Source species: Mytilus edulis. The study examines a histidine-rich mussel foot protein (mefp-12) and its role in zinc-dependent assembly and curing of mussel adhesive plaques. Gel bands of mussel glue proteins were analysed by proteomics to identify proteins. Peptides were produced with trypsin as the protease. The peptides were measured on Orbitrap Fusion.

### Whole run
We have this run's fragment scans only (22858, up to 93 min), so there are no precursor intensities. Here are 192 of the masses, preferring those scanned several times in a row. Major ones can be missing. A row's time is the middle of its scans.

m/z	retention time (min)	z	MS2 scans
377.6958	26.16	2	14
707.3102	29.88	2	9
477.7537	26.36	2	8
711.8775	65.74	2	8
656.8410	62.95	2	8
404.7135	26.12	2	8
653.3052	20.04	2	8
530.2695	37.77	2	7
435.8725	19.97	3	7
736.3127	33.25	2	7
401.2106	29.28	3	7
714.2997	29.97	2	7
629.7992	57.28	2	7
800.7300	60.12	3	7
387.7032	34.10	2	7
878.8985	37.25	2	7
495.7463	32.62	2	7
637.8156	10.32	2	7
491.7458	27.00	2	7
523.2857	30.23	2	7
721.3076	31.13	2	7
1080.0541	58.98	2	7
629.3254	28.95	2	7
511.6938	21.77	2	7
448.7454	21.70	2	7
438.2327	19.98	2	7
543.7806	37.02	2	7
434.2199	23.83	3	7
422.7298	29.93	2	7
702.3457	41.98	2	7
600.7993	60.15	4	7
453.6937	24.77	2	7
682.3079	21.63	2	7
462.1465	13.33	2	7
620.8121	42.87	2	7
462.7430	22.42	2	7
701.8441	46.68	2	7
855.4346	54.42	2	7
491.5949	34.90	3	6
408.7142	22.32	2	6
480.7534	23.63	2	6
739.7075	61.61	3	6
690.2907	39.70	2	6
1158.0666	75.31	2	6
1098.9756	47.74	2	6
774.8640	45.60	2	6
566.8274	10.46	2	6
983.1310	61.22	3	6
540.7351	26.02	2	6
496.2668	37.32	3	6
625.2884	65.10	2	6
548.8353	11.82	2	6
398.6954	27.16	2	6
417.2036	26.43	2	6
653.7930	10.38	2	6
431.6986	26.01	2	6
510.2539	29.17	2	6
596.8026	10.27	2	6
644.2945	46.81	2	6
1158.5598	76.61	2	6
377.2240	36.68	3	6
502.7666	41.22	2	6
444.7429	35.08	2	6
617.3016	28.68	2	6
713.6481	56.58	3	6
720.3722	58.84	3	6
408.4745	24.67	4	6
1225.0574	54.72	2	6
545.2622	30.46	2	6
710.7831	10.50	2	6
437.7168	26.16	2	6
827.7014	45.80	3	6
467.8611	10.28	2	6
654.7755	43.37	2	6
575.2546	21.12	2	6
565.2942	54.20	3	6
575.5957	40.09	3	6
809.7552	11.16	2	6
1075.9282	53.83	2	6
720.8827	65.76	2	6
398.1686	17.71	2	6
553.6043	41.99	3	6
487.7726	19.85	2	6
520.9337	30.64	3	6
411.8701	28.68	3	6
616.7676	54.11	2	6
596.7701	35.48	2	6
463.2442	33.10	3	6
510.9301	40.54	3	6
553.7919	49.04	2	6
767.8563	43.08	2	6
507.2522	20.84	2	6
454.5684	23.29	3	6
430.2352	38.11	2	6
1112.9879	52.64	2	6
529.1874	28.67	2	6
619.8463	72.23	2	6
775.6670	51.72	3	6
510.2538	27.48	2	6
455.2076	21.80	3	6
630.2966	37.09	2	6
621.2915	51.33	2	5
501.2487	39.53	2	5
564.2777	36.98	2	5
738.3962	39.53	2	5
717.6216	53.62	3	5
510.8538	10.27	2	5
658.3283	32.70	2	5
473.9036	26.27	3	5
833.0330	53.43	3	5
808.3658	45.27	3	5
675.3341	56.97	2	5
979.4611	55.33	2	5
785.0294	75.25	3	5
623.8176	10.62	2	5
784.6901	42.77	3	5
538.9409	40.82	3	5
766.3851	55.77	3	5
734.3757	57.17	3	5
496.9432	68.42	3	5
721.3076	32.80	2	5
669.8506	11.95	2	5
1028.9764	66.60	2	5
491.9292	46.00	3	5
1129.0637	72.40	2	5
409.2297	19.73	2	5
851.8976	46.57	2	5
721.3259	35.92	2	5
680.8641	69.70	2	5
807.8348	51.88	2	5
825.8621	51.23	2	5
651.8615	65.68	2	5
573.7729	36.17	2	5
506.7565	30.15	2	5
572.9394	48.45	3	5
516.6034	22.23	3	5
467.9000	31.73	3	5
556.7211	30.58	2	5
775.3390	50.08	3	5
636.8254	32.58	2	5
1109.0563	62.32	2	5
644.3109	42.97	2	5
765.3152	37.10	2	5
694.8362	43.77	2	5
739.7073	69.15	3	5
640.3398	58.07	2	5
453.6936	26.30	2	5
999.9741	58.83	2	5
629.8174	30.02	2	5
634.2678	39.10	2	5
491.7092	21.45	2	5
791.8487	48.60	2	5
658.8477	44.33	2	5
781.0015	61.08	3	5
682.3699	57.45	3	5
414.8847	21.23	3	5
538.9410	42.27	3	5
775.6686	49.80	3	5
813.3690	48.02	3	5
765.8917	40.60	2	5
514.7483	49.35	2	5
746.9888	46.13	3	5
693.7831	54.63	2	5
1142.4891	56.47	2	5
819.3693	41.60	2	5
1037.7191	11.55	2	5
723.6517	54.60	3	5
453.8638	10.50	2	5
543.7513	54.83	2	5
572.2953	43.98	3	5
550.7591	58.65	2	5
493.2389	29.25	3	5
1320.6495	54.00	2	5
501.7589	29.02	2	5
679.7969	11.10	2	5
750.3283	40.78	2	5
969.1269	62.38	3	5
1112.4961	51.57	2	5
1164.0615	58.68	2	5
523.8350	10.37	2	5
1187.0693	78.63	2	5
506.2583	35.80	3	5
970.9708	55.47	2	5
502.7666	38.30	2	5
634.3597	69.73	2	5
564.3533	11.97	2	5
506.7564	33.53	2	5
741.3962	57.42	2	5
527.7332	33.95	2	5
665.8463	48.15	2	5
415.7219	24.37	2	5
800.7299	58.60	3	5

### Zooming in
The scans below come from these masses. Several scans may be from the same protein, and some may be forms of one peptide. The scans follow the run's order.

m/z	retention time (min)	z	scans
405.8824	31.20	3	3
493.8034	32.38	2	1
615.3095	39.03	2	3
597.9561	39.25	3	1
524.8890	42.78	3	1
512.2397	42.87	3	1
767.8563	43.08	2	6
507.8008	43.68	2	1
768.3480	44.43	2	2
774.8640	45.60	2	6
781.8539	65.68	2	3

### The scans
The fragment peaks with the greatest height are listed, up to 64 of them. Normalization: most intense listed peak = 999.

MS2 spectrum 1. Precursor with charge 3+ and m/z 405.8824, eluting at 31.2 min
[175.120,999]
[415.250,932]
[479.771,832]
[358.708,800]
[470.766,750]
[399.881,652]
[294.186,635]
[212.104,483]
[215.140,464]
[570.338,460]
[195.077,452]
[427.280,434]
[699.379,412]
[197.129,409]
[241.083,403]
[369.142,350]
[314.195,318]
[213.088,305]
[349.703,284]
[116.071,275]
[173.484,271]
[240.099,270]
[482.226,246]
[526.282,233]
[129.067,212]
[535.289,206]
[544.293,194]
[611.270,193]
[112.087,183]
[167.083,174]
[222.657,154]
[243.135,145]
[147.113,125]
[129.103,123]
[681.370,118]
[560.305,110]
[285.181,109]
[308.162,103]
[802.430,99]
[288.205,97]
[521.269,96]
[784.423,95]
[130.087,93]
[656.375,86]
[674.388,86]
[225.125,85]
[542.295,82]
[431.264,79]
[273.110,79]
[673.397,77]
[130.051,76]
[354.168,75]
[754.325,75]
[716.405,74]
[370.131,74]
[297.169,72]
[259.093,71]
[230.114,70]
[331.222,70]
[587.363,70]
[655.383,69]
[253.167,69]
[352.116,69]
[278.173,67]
Assignments: 112.087 immonium R-17 | 175.120 y1 | 215.140 EL-28 internal | 222.657 y3(2+) | 225.125 EL-18 internal | 230.114 a2 | 240.099 b2-18 | 241.083 b2-17 | 243.135 EL internal | 259.093 EE internal | 273.110 EE[Methyl] internal | 285.181 y4-18(2+) | 294.186 y4(2+) | 314.195 y2-17 | 331.222 y2 | 349.703 y5-18(2+) | 358.708 y5(2+) | 369.142 b3-18 | 399.881 precursor-18(3+) | 415.250 y6(2+) | 427.280 y3-17 | 470.766 y7-18(2+) | 479.771 y7(2+) | 482.226 b4-18 | 521.269 b8(2+) | 535.289 y8-18(2+) | 542.295 EE[Methyl]IR internal | 544.293 y8(2+) | 570.338 y4-17 | 587.363 y4 | 611.270 b5-18 | 699.379 y5-17 | 716.405 y5 | 754.325 b6-18
Best candidate: QEELEE[Methyl]IRR
Assignment confidence: 90%
Competing matches: n/a
Protein: Paramyosin (MEDL_24660, A0A8S3RM96)

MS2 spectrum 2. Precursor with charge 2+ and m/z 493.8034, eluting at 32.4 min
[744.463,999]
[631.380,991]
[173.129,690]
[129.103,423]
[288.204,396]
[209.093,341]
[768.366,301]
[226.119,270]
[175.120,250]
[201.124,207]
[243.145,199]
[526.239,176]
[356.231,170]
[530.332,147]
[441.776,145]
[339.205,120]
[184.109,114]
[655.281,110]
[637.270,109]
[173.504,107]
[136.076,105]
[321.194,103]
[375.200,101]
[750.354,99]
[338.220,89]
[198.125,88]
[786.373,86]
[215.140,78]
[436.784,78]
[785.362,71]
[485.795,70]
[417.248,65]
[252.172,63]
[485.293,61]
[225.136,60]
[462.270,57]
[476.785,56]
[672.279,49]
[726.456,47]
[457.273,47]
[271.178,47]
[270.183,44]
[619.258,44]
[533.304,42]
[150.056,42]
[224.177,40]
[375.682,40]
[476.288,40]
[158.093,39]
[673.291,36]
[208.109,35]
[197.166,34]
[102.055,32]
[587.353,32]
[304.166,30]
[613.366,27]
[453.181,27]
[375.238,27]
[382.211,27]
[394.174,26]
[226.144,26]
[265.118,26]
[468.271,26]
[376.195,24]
Assignments: 102.055 immonium E | 158.093 y1-17 | 175.120 y1 | 215.140 LT internal | 225.136 b2-18 | 226.119 b2-17 | 243.145 b2 | 271.178 y2-17 | 288.204 y2 | 338.220 b3-18 | 339.205 b3-17 | 356.231 b3 | 417.248 y3 | 436.784 y7(2+) | 485.293 precursor-17(2+) | 485.795 precursor-17(2+)+i | 530.332 y4 | 613.366 y5-18 | 631.380 y5 | 726.456 y6-18 | 744.463 y6
Best candidate: NKLTIEIR
Assignment confidence: 99%
Competing matches: n/a
Protein: Paramyosin (MEDL_24660, A0A8S3RM96)

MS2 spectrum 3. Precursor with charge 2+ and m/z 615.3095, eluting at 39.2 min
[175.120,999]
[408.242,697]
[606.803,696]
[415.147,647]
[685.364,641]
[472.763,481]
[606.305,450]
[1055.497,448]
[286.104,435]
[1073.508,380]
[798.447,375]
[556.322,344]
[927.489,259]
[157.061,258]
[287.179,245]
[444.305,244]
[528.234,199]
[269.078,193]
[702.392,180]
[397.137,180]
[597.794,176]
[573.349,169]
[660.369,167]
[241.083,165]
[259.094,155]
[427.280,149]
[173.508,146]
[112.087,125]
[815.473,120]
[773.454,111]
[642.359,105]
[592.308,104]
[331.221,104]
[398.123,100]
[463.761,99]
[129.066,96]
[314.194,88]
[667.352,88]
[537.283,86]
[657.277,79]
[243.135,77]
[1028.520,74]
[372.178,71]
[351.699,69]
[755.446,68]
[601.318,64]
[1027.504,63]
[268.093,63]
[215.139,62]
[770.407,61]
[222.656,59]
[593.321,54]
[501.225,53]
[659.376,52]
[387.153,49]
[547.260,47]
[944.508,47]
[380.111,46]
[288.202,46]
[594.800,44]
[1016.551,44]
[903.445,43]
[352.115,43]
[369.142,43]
Assignments: 112.087 immonium R-17 | 129.066 a1 | 157.061 b1 | 175.120 y1 | 215.139 EL-28 internal | 241.083 EE-18 internal | 243.135 EL internal | 259.094 EE internal | 268.093 b2-18 | 269.078 b2-17 | 286.104 b2 | 287.179 y4(2+) | 314.194 y2-17 | 331.221 y2 | 351.699 y5(2+) | 372.178 EEL internal | 387.153 a3 | 397.137 b3-18 | 398.123 b3-17 | 408.242 y6(2+) | 415.147 b3 | 427.280 y3-17 | 444.305 y3 | 463.761 y7-18(2+) | 472.763 y7(2+) | 528.234 b4 | 537.283 y8(2+) | 556.322 y4-17 | 573.349 y4 | 606.305 precursor-18(2+) | 606.803 precursor-17(2+) | 657.277 b5 | 685.364 y5-17 | 702.392 y5 | 798.447 y6-17 | 815.473 y6 | 927.489 y7-17 | 1027.504 a8 | 1055.497 b8
Best candidate: [Formyl]-QEELEEIRR
Assignment confidence: 90%
Competing matches: n/a
Protein: Paramyosin (MEDL_24660, A0A8S3RM96)

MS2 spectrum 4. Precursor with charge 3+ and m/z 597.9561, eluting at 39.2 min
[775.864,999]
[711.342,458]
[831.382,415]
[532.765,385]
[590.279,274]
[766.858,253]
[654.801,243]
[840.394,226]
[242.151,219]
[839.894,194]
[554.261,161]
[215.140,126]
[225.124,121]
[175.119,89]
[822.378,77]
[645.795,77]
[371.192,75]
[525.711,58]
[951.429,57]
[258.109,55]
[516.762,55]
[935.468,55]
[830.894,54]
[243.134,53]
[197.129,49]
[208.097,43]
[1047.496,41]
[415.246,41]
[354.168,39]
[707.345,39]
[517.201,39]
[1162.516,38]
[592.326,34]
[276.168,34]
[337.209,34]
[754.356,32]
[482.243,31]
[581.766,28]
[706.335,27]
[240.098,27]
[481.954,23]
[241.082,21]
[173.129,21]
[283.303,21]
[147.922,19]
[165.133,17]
Assignments: 175.119 y1 | 215.140 EL-28 internal | 225.124 b2-17 | 240.098 QE-18 internal | 242.151 b2 | 243.134 EL internal | 258.109 QE internal | 276.168 y2 | 337.209 y5(2+) | 354.168 b3-17 | 371.192 b3 | 415.246 y3-17 | 482.243 y7(2+) | 532.765 y8(2+) | 581.766 y9-17(2+) | 590.279 y9(2+) | 645.795 y10-18(2+) | 654.801 y10(2+) | 711.342 y11(2+) | 766.858 y12-18(2+) | 775.864 y12(2+) | 830.894 y13-18(2+) | 831.382 y13-17(2+) | 839.894 y13(2+) | 840.394 y13(2+)+i | 1047.496 y8-17 | 1162.516 y9-17
Best candidate: IQELEDTC[Carboxymethyl]EQLRTR
Assignment confidence: 99%
Competing matches: n/a
Protein: Paramyosin (MEDL_24660, A0A8S3RM96)

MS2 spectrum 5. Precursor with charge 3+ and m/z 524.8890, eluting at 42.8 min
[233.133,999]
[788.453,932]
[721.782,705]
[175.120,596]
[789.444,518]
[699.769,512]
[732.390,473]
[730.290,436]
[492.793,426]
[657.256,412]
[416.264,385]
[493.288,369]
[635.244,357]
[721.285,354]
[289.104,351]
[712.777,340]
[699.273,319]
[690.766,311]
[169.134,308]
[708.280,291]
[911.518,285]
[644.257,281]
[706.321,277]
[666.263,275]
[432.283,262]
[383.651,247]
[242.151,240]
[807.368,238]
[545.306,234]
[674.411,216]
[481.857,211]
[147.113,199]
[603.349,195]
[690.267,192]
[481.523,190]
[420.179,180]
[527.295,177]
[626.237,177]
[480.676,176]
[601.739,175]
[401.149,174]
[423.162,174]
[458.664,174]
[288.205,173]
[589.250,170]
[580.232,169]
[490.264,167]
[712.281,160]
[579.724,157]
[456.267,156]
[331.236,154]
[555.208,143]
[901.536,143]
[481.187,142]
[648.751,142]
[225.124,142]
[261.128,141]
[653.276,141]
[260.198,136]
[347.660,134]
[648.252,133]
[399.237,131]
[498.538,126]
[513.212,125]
Relative to scan 4, the neutral mass is about 219.20 Da lighter. The peaks in common include that scan's b2 and y1. Moved by the same mass, divided by the ion's charge: scan 4's y9(2+) to 480.676 (y7(2+) here), y11(2+) to 601.739 (y9(2+) here), y12(2+) to 666.263 (y10(2+) here), y13(2+) to 730.290 (y11(2+) here).
Assignments: 175.120 y1 | 225.124 b2-17 | 242.151 b2 | 288.205 y2 | 399.237 y3-17 | 416.264 y3 | 480.676 y7(2+) | 527.295 y4-18 | 545.306 y4 | 601.739 y9(2+) | 657.256 y10-18(2+) | 666.263 y10(2+) | 706.321 y5 | 721.285 y11-18(2+) | 721.782 y11-17(2+) | 730.290 y11(2+) | 807.368 y6
Best candidate: IQELEDTC[Carboxymethyl]EQLR with a calcium ion in place of two protons (+37.947 Da); the site is not settled
Assignment confidence: 90%
Competing matches: n/a
Protein: Paramyosin (MEDL_24660, A0A8S3RM96)

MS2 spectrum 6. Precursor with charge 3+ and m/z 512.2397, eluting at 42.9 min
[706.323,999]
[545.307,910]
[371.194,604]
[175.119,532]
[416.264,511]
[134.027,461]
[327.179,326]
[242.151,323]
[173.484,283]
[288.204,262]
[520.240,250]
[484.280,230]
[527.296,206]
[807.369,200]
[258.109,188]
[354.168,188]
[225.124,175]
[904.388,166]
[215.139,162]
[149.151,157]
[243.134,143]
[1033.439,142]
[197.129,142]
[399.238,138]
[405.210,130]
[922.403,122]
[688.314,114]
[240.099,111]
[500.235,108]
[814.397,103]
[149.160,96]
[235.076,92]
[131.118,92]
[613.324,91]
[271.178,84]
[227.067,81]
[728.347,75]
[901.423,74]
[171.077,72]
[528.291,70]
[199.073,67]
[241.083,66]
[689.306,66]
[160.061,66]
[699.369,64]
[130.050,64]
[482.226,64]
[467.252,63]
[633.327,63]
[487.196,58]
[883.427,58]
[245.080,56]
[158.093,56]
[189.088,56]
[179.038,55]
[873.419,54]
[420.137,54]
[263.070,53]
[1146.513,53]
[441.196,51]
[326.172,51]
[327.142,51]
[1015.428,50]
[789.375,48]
Relative to scan 5, this peptide measures about 37.95 Da lighter. Recurring here: scan 5's b2, y1, y2, y3, y4, y5 and y6.
Assignments: 158.093 y1-17 | 175.119 y1 | 215.139 EL-28 internal | 225.124 b2-17 | 227.067 ED-18 internal | 235.076 TC[Carboxymethyl]-28 internal | 240.099 QE-18 internal | 242.151 b2 | 243.134 EL internal | 245.080 ED internal | 258.109 QE internal | 263.070 TC[Carboxymethyl] internal | 271.178 y2-17 | 288.204 y2 | 354.168 b3-17 | 371.194 b3 | 399.238 y3-17 | 416.264 y3 | 467.252 b4-17 | 484.280 b4 | 500.235 QELE internal | 527.296 y4-18 | 545.307 y4 | 613.324 b5 | 688.314 y5-18 | 706.323 y5 | 728.347 b6 | 807.369 y6 | 904.388 y7-18 | 922.403 y7 | 1033.439 y8-18 | 1146.513 y9-18
Best candidate: IQELEDTC[Carboxymethyl]EQLR
Assignment confidence: 99%
Competing matches: n/a
Protein: Paramyosin (MEDL_24660, A0A8S3RM96)

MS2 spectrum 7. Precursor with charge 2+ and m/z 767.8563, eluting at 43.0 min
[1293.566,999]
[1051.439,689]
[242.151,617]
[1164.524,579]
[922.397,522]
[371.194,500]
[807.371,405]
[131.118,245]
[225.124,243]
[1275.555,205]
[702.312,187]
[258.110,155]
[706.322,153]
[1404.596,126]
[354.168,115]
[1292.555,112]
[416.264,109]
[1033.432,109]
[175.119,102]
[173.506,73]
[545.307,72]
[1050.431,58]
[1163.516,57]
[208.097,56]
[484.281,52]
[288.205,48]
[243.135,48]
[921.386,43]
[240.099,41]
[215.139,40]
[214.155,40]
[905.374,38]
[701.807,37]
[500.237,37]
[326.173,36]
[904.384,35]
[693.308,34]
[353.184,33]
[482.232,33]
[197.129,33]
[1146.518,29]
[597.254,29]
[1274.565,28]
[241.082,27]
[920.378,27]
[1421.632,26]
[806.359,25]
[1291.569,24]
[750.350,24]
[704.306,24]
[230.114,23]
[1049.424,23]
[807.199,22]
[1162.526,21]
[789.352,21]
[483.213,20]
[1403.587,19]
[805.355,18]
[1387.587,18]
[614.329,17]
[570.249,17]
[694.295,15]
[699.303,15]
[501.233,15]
The same neutral mass as scan 6, at another charge and at about the same time. Shared peaks include scan 6's b4, y1, y2, y3, y4, y5, y6 and y7.
Assignments: 175.119 y1 | 214.155 a2 | 215.139 EL-28 internal | 225.124 b2-17 | 230.114 QE-28 internal | 240.099 QE-18 internal | 242.151 b2 | 243.135 EL internal | 258.110 QE internal | 288.205 y2 | 353.184 b3-18 | 354.168 b3-17 | 371.194 b3 | 416.264 y3 | 484.281 b4 | 500.237 QELE internal | 545.307 y4 | 702.312 y11-18(2+) | 706.322 y5 | 789.352 y6-18 | 807.371 y6 | 904.384 y7-18 | 905.374 y7-17 | 922.397 y7 | 1033.432 y8-18 | 1051.439 y8 | 1146.518 y9-18 | 1164.524 y9 | 1275.555 y10-18 | 1293.566 y10 | 1404.596 y11-17 | 1421.632 y11
Best candidate: IQELEDTC[Carboxymethyl]EQLR
Assignment confidence: 99%
Competing matches: n/a
Protein: Paramyosin (MEDL_24660, A0A8S3RM96)

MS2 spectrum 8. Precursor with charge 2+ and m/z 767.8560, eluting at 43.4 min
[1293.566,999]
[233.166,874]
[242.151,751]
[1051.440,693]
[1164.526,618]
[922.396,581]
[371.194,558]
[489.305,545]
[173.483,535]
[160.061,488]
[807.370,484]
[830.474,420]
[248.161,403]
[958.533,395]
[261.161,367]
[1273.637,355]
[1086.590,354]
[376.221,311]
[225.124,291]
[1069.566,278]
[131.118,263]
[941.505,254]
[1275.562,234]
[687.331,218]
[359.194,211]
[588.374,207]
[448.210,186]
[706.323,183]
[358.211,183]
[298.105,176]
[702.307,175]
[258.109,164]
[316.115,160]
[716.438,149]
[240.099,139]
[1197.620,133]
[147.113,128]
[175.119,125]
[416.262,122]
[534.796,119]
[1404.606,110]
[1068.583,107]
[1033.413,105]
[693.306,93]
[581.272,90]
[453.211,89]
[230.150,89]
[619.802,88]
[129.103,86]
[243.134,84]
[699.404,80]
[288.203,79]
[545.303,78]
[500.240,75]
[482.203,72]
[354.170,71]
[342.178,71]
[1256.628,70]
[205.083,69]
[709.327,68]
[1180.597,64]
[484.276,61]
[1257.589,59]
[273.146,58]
Same neutral mass as scan 6, in a different charge state. The peaks in common include that scan's b4, y1, y2, y3, y4, y5, y6 and y7.
Assignments: 175.119 y1 | 225.124 b2-17 | 240.099 QE-18 internal | 242.151 b2 | 243.134 EL internal | 258.109 QE internal | 288.203 y2 | 354.170 b3-17 | 371.194 b3 | 416.262 y3 | 484.276 b4 | 500.240 QELE internal | 545.303 y4 | 702.307 y11-18(2+) | 706.323 y5 | 807.370 y6 | 922.396 y7 | 1051.440 y8 | 1164.526 y9 | 1275.562 y10-18 | 1293.566 y10 | 1404.606 y11-17
Best candidate: IQELEDTC[Carboxymethyl]EQLR
Assignment confidence: 99%
Competing matches: n/a
Protein: Paramyosin (MEDL_24660, A0A8S3RM96)

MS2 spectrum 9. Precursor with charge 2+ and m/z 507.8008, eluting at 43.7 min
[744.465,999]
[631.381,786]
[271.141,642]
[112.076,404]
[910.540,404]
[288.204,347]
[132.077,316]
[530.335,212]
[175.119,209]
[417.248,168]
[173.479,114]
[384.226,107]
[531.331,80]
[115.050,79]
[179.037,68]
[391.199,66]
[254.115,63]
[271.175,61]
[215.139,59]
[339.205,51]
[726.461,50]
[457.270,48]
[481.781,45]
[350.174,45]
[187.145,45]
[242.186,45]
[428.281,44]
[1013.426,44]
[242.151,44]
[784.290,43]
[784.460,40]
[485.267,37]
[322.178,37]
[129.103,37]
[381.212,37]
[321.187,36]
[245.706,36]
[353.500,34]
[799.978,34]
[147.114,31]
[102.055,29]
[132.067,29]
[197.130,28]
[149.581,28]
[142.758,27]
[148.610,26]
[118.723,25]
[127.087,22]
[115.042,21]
Relative to scan 2, the neutral mass is about 27.99 Da heavier. The peaks in common include that scan's y1, y2, y3, y4, y5 and y6. Shifted by that mass: that scan's b2 to 271.141, b3 to 384.226.
Assignments: 102.055 immonium E | 175.119 y1 | 187.145 LT-28 internal | 197.130 LT-18 internal | 215.139 LT internal | 254.115 b2-17 | 271.141 b2 | 271.175 y2-17 | 288.204 y2 | 384.226 b3 | 417.248 y3 | 457.270 LTIE internal | 530.335 y4 | 631.381 y5 | 726.461 y6-18 | 744.465 y6
Best candidate: NK[Formyl]LTIEIR
Assignment confidence: 75%
Competing matches: [Formyl]-NKLTIEIR (15%)
Protein: Paramyosin (MEDL_24660, A0A8S3RM96)

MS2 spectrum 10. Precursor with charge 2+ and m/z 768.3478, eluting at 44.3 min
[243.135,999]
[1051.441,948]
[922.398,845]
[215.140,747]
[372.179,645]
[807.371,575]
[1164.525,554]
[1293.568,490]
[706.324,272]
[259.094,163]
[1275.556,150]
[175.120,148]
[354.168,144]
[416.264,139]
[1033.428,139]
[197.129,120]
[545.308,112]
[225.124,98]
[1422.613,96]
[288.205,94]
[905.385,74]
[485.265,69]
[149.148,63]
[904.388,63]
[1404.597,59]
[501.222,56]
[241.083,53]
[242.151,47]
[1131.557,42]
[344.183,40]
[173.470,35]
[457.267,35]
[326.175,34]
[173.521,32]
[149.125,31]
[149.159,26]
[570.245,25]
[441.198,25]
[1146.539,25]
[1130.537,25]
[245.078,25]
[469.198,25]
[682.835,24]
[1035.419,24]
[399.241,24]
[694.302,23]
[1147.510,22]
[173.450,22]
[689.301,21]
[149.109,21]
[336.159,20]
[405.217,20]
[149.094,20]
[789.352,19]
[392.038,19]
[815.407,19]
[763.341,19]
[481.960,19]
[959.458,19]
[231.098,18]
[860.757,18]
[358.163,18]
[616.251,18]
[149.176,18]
Relative to scan 7, this peptide measures about 0.98 Da heavier. Shared peaks include scan 7's y3, y4, y5, y6, y7, y8, y9 and y10. Shifted by that mass: that scan's b2 to 243.135, b3 to 372.179, b4 to 485.265, y11 to 1422.613.
Assignments: 175.120 y1 | 215.140 a2 | 225.124 b2-18 | 231.098 Q[Deamidated]E-28 internal | 241.083 Q[Deamidated]E-18 internal | 242.151 QL internal | 243.135 b2 | 245.078 ED internal | 259.094 Q[Deamidated]E internal | 288.205 y2 | 344.183 a3 | 354.168 b3-18 | 358.163 LED internal | 372.179 b3 | 399.241 y3-17 | 416.264 y3 | 457.267 a4 | 485.265 b4 | 501.222 Q[Deamidated]ELE internal | 545.308 y4 | 689.301 y5-17 | 706.324 y5 | 807.371 y6 | 904.388 y7-18 | 922.398 y7 | 1033.428 y8-18 | 1051.441 y8 | 1147.510 y9-17 | 1164.525 y9 | 1275.556 y10-18 | 1293.568 y10 | 1404.597 y11-18 | 1422.613 y11
Best candidate: IQ[Deamidated]ELEDTC[Carboxymethyl]EQLR
Assignment confidence: 99%
Competing matches: n/a
Protein: Paramyosin (MEDL_24660, A0A8S3RM96)

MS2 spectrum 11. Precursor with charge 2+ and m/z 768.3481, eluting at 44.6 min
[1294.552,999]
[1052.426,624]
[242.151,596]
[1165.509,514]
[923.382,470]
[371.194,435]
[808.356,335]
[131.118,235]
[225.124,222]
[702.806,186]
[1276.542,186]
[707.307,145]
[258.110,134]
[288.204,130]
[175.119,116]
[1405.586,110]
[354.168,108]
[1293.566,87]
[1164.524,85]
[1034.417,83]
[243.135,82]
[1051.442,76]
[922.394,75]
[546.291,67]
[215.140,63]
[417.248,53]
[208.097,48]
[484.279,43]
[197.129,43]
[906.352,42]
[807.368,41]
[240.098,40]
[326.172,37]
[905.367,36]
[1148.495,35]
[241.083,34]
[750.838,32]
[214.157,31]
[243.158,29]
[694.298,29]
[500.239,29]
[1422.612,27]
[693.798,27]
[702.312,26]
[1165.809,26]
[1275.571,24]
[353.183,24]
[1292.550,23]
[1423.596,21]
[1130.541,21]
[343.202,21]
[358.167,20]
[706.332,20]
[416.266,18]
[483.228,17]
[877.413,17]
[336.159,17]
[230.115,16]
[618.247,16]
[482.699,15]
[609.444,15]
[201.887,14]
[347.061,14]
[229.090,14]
The same precursor as scan 10 and at about the same time. A modification may sit on another residue here, which would move the fragments between the two sites. The peaks in common include scan 10's y1, y2 and y11.
Assignments: 175.119 y1 | 214.157 a2 | 215.140 EL-28 internal | 225.124 b2-17 | 230.115 QE-28 internal | 240.098 QE-18 internal | 242.151 b2 | 243.135 EL internal | 258.110 QE internal | 288.204 y2 | 343.202 a3 | 353.183 b3-18 | 354.168 b3-17 | 371.194 b3 | 417.248 y3 | 484.279 b4 | 500.239 QELE internal | 546.291 y4 | 702.806 y11-18(2+) | 707.307 y5 | 808.356 y6 | 905.367 y7-18 | 906.352 y7-17 | 923.382 y7 | 1034.417 y8-18 | 1052.426 y8 | 1165.509 y9 | 1276.542 y10-18 | 1294.552 y10 | 1405.586 y11-17 | 1422.612 y11
Best candidate: IQELEDTC[Carboxymethyl]EQ[Deamidated]LR
Assignment confidence: 99%
Competing matches: n/a
Protein: Paramyosin (MEDL_24660, A0A8S3RM96)

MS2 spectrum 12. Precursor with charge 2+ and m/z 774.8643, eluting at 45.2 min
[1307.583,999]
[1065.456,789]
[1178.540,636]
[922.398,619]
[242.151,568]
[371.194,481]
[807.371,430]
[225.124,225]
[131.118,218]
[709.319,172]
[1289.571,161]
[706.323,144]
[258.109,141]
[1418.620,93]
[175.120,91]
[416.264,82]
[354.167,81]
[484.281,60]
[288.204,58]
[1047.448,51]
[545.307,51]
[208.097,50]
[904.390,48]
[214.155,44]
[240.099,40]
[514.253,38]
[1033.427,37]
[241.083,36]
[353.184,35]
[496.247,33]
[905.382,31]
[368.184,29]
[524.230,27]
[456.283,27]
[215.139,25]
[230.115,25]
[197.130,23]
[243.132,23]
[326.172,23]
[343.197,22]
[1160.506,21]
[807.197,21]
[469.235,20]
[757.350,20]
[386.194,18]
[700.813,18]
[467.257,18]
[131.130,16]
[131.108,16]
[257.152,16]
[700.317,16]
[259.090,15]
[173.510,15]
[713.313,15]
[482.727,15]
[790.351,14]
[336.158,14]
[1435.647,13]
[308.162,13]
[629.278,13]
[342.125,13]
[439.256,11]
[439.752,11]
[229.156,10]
Compared with scan 7, the neutral mass is about 14.02 Da heavier. Recurring here: that scan's b4, y1, y2, y3, y4, y5, y6 and y7. Moved by the same mass: scan 7's y8 to 1065.456, y9 to 1178.540, y10 to 1307.583, y11 to 1435.647.
Assignments: 175.120 y1 | 214.155 a2 | 225.124 b2-17 | 229.156 LE[Methyl]-28 internal | 230.115 QE-28 internal | 240.099 QE-18 internal | 242.151 b2 | 257.152 LE[Methyl] internal | 258.109 QE internal | 288.204 y2 | 343.197 a3 | 353.184 b3-18 | 354.167 b3-17 | 368.184 ELE[Methyl]-18 internal | 371.194 b3 | 386.194 ELE[Methyl] internal | 416.264 y3 | 456.283 a4 | 467.257 b4-17 | 484.281 b4 | 514.253 QELE[Methyl] internal | 524.230 y8-18(2+) | 545.307 y4 | 706.323 y5 | 709.319 y11-18(2+) | 790.351 y6-17 | 807.371 y6 | 904.390 y7-18 | 922.398 y7 | 1047.448 y8-18 | 1065.456 y8 | 1178.540 y9 | 1289.571 y10-18 | 1307.583 y10 | 1418.620 y11-17 | 1435.647 y11
Best candidate: IQELE[Methyl]DTC[Carboxymethyl]EQLR
Assignment confidence: 90%
Competing matches: n/a
Protein: Paramyosin (MEDL_24660, A0A8S3RM96)

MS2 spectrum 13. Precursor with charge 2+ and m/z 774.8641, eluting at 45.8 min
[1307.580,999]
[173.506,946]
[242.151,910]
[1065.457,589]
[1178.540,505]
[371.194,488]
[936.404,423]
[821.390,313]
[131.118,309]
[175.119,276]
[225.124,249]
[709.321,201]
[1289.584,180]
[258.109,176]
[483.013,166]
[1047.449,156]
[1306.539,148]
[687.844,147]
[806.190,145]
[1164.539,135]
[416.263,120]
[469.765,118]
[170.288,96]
The same precursor as scan 12. A modification may sit on another residue here, which would move the fragments between the two sites. The peaks in common include scan 12's b2, b3, y1, y3, y8, y9 and y10.
Assignments: 175.119 y1 | 225.124 b2-17 | 242.151 b2 | 258.109 QE internal | 371.194 b3 | 416.263 y3 | 709.321 y11-18(2+) | 821.390 y6 | 1047.449 y8-18 | 1065.457 y8 | 1178.540 y9 | 1289.584 y10-18 | 1307.580 y10
Best candidate: IQELEDTC[Carboxymethyl]E[Methyl]QLR
Assignment confidence: 85%
Competing matches: n/a
Protein: Paramyosin (MEDL_24660, A0A8S3RM96)

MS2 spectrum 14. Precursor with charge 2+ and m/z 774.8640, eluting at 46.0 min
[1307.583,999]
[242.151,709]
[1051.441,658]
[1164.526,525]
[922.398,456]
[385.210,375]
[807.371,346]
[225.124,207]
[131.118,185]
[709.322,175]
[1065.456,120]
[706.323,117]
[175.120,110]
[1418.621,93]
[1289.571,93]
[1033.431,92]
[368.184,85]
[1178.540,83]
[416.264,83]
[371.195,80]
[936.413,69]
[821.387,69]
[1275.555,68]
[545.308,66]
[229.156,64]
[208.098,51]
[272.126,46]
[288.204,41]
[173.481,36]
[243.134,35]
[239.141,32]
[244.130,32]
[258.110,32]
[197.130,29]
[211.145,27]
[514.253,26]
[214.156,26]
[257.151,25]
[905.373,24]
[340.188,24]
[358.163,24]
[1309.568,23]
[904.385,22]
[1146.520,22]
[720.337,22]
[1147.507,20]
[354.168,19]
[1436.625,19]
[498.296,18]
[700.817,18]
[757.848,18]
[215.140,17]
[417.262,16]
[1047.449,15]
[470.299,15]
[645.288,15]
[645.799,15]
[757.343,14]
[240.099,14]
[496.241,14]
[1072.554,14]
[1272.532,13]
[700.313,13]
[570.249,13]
Same precursor as scan 13 and at about the same time. A modification may sit on another residue here, which would move the fragments between the two sites. Recurring here: scan 13's b2, y1, y3 and y10.
Assignments: 175.120 y1 | 214.156 a2 | 215.140 LE-28 internal | 225.124 b2-17 | 229.156 E[Methyl]L-28 internal | 239.141 E[Methyl]L-18 internal | 240.099 EQ-18 internal | 242.151 b2 | 243.134 LE internal | 244.130 QE[Methyl]-28 internal | 257.151 E[Methyl]L internal | 258.110 EQ internal | 272.126 QE[Methyl] internal | 288.204 y2 | 358.163 LED internal | 368.184 b3-17 | 371.195 EQL internal | 385.210 b3 | 416.264 y3 | 470.299 a4 | 498.296 b4 | 514.253 QE[Methyl]LE internal | 545.308 y4 | 645.288 y10-18(2+) | 706.323 y5 | 709.322 y11-18(2+) | 807.371 y6 | 904.385 y7-18 | 905.373 y7-17 | 922.398 y7 | 1033.431 y8-18 | 1051.441 y8 | 1146.520 y9-18 | 1147.507 y9-17 | 1164.526 y9 | 1289.571 y10-18 | 1307.583 y10 | 1418.621 y11-17
Best candidate: IQE[Methyl]LEDTC[Carboxymethyl]EQLR
Assignment confidence: 90%
Competing matches: n/a
Protein: Paramyosin (MEDL_24660, A0A8S3RM96)

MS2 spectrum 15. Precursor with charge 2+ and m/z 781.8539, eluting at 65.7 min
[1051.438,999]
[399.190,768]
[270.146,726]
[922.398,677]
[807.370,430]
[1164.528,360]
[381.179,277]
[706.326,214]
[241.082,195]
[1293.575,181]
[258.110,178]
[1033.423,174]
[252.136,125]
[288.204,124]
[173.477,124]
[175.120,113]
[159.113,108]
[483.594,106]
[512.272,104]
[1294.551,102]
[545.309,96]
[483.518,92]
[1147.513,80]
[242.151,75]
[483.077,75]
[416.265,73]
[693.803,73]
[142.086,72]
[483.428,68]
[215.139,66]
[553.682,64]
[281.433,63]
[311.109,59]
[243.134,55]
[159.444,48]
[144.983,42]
Against scan 7, the neutral mass is about 28.00 Da heavier. The peaks in common include that scan's y3, y4, y5, y6, y7, y8, y9 and y10. Moved by the same mass: scan 7's b2 to 270.146, b3 to 399.190, b4 to 512.272.
Assignments: 142.086 b1 | 175.120 y1 | 215.139 EL-28 internal | 242.151 a2 | 243.134 EL internal | 252.136 b2-18 | 258.110 QE internal | 270.146 b2 | 288.204 y2 | 381.179 b3-18 | 399.190 b3 | 416.265 y3 | 512.272 b4 | 545.309 y4 | 706.326 y5 | 807.370 y6 | 922.398 y7 | 1033.423 y8-18 | 1051.438 y8 | 1147.513 y9-17 | 1164.528 y9 | 1293.575 y10
Best candidate: [Formyl]-IQELEDTC[Carboxymethyl]EQLR
Assignment confidence: 90%
Competing matches: n/a
Protein: Paramyosin (MEDL_24660, A0A8S3RM96)

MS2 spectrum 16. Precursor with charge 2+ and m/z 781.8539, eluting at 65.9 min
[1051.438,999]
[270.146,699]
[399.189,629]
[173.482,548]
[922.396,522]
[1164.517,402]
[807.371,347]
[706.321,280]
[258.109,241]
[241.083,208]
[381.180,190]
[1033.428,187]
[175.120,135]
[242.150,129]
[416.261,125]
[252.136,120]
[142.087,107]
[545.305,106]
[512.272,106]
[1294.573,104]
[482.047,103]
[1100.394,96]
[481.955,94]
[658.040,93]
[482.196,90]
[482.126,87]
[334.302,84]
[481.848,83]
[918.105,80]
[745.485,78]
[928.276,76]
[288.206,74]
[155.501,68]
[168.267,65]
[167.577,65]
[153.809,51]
Same precursor as scan 15 and at about the same time. Recurring here: that scan's y2, y3, y4, y5, y6, y7, y8 and y9.
Assignments: 142.087 b1 | 175.120 y1 | 242.150 a2 | 252.136 b2-18 | 258.109 QE internal | 270.146 b2 | 288.206 y2 | 381.180 b3-18 | 399.189 b3 | 416.261 y3 | 512.272 b4 | 545.305 y4 | 706.321 y5 | 807.371 y6 | 922.396 y7 | 1033.428 y8-18 | 1051.438 y8 | 1164.517 y9
Best candidate: [Formyl]-IQELEDTC[Carboxymethyl]EQLR
Assignment confidence: 90%
Competing matches: n/a
Protein: Paramyosin (MEDL_24660, A0A8S3RM96)

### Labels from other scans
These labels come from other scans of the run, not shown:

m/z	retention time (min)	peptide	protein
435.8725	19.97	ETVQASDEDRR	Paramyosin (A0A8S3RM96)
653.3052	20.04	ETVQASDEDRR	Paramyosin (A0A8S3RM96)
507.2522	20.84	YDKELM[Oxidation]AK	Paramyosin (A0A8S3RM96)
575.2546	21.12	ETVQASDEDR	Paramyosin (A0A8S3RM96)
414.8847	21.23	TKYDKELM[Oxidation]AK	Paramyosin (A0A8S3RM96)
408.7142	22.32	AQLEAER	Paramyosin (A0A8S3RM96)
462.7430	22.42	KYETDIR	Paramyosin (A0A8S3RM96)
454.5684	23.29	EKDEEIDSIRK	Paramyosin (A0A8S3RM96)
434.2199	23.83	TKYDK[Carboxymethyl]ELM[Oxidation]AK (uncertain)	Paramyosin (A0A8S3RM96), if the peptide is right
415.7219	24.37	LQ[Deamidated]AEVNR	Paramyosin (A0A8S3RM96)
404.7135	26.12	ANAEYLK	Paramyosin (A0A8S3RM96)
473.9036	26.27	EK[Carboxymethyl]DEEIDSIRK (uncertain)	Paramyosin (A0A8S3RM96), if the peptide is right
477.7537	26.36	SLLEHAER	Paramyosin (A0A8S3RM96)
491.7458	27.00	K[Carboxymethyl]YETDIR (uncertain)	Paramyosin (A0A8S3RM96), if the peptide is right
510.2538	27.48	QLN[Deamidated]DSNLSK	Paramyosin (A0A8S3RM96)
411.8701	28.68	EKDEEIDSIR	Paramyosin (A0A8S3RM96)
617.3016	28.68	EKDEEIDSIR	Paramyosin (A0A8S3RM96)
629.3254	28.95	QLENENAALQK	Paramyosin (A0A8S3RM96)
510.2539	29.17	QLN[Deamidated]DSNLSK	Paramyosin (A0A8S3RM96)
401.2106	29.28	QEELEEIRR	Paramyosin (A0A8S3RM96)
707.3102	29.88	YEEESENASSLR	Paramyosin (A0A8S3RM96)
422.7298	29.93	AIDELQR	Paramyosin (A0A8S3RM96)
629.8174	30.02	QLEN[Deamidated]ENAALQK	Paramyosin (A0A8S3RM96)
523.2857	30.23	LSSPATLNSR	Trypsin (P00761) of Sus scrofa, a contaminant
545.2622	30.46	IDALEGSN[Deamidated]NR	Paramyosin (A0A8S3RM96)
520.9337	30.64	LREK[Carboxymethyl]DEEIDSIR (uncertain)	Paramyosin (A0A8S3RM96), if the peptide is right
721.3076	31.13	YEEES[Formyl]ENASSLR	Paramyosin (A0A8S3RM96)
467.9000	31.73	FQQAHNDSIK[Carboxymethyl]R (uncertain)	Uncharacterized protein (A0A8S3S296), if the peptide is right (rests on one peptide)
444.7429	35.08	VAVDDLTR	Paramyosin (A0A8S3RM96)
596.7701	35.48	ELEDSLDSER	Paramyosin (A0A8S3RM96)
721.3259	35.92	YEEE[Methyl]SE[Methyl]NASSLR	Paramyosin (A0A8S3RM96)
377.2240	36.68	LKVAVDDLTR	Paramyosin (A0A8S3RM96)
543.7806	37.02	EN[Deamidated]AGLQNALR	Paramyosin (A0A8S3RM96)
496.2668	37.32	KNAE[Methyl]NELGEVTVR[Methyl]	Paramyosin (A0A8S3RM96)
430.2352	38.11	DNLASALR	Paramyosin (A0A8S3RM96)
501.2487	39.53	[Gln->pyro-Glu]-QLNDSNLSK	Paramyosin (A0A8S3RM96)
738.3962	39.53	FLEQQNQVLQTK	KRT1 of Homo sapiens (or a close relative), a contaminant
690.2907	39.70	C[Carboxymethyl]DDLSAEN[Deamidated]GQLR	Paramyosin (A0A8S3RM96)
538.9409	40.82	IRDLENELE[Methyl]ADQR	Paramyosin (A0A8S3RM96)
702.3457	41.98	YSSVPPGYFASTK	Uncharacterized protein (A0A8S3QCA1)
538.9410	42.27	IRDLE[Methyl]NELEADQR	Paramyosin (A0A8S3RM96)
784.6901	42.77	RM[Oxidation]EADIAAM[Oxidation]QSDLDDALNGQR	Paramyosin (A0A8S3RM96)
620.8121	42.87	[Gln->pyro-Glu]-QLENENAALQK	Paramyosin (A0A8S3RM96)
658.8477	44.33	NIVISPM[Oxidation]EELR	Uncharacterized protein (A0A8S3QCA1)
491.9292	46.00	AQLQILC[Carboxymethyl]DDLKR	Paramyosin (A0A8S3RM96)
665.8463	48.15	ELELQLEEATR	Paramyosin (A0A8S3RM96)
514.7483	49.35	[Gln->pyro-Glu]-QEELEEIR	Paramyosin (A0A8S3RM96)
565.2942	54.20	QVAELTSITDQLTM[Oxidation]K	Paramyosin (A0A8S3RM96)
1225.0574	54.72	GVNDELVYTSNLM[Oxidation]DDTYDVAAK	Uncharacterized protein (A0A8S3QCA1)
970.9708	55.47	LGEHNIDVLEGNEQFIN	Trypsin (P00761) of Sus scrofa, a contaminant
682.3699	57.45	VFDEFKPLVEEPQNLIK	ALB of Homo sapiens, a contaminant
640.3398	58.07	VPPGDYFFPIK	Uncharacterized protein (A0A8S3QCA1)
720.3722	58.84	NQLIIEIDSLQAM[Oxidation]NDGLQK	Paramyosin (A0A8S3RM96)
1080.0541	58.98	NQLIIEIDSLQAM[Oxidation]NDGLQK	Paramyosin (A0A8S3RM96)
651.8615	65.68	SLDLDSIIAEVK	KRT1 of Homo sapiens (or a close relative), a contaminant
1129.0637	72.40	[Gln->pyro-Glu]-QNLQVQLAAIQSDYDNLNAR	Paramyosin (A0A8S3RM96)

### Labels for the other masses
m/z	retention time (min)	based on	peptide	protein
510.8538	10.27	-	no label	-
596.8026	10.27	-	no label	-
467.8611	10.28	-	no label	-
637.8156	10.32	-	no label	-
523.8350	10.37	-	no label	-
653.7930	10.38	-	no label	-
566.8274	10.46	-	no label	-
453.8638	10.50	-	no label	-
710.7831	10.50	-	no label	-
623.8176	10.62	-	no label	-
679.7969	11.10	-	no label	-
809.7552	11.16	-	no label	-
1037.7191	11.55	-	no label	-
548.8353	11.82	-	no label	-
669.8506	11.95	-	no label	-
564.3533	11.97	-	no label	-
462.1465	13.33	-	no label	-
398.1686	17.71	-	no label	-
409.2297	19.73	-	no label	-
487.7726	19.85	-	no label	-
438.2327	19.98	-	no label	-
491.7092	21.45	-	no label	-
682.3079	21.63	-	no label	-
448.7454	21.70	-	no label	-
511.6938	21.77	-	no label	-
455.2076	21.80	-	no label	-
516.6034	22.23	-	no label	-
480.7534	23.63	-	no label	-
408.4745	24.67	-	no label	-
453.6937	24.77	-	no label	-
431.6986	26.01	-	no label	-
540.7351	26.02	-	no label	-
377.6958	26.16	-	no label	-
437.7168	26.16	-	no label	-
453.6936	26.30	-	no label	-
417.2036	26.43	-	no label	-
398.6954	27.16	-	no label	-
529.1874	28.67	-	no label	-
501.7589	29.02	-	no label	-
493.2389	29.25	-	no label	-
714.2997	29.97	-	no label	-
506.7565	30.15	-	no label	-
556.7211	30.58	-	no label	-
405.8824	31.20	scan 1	QEELEE[Methyl]IRR	Paramyosin (A0A8S3RM96)
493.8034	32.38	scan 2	NKLTIEIR	Paramyosin (A0A8S3RM96)
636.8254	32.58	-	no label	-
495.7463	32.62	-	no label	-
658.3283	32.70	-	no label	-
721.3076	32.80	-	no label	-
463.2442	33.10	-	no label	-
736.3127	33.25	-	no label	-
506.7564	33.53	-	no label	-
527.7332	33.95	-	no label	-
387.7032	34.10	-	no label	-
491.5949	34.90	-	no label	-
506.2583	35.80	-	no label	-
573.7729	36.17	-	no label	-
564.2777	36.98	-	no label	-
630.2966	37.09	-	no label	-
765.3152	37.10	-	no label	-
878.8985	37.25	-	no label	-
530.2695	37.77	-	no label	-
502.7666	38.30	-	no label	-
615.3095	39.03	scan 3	[Formyl]-QEELEEIRR	Paramyosin (A0A8S3RM96)
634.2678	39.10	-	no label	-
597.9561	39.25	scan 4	IQELEDTC[Carboxymethyl]EQLRTR	Paramyosin (A0A8S3RM96)
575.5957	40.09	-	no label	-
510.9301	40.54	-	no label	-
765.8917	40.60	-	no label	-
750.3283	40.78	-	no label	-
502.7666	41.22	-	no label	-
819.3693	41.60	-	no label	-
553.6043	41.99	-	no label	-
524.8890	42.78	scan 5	IQELEDTC[Carboxymethyl]EQLR and a calcium ion in place of two protons (+37.947 Da), position not fixed by the fragments	Paramyosin (A0A8S3RM96)
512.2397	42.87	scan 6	IQELEDTC[Carboxymethyl]EQLR	Paramyosin (A0A8S3RM96)
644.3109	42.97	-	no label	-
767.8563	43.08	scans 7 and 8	IQELEDTC[Carboxymethyl]EQLR	Paramyosin (A0A8S3RM96)
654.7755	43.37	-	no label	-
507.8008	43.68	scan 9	NK[Formyl]LTIEIR (site uncertain)	Paramyosin (A0A8S3RM96)
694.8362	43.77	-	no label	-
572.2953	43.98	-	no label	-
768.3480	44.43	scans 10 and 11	IQ[Deamidated]ELEDTC[Carboxymethyl]EQLR	Paramyosin (A0A8S3RM96)
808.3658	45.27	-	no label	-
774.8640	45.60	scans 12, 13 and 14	IQELE[Methyl]DTC[Carboxymethyl]EQLR	Paramyosin (A0A8S3RM96)
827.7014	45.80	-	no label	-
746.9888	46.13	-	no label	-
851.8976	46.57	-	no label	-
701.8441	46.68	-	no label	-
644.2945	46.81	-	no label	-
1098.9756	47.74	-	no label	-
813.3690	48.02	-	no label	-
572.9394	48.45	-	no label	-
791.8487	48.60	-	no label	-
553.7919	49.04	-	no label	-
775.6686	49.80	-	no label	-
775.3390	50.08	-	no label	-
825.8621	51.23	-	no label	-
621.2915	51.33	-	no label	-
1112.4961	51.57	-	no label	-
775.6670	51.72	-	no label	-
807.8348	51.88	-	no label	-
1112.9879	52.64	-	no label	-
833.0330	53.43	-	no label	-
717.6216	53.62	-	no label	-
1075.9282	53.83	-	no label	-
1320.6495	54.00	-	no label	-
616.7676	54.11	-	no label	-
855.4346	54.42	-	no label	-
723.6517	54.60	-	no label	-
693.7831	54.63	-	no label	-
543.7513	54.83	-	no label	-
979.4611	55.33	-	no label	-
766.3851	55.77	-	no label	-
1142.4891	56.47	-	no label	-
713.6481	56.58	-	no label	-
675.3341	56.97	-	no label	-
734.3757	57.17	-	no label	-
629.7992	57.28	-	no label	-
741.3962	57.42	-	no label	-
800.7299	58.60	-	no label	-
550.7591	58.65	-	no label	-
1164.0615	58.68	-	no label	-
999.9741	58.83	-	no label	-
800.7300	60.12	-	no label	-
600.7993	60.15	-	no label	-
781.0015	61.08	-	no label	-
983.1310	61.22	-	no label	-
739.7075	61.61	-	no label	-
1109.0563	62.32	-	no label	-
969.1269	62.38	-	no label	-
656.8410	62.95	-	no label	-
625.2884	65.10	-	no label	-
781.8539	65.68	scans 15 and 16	[Formyl]-IQELEDTC[Carboxymethyl]EQLR	Paramyosin (A0A8S3RM96)
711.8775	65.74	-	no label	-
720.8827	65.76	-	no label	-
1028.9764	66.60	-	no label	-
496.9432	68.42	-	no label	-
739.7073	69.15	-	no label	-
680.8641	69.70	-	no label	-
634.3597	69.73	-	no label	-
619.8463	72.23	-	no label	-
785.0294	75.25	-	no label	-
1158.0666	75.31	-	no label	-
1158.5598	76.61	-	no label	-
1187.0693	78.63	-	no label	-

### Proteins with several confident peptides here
- Scans 1, 2, 3, 4, 5, 6, 7, 8, 9, 10, 11, 12, 13, 14, 15 and 16: 4 peptides of Paramyosin (MEDL_24660, A0A8S3RM96). These scans cover residues 309-317, 323-336 and 345-352 of its 869 residues.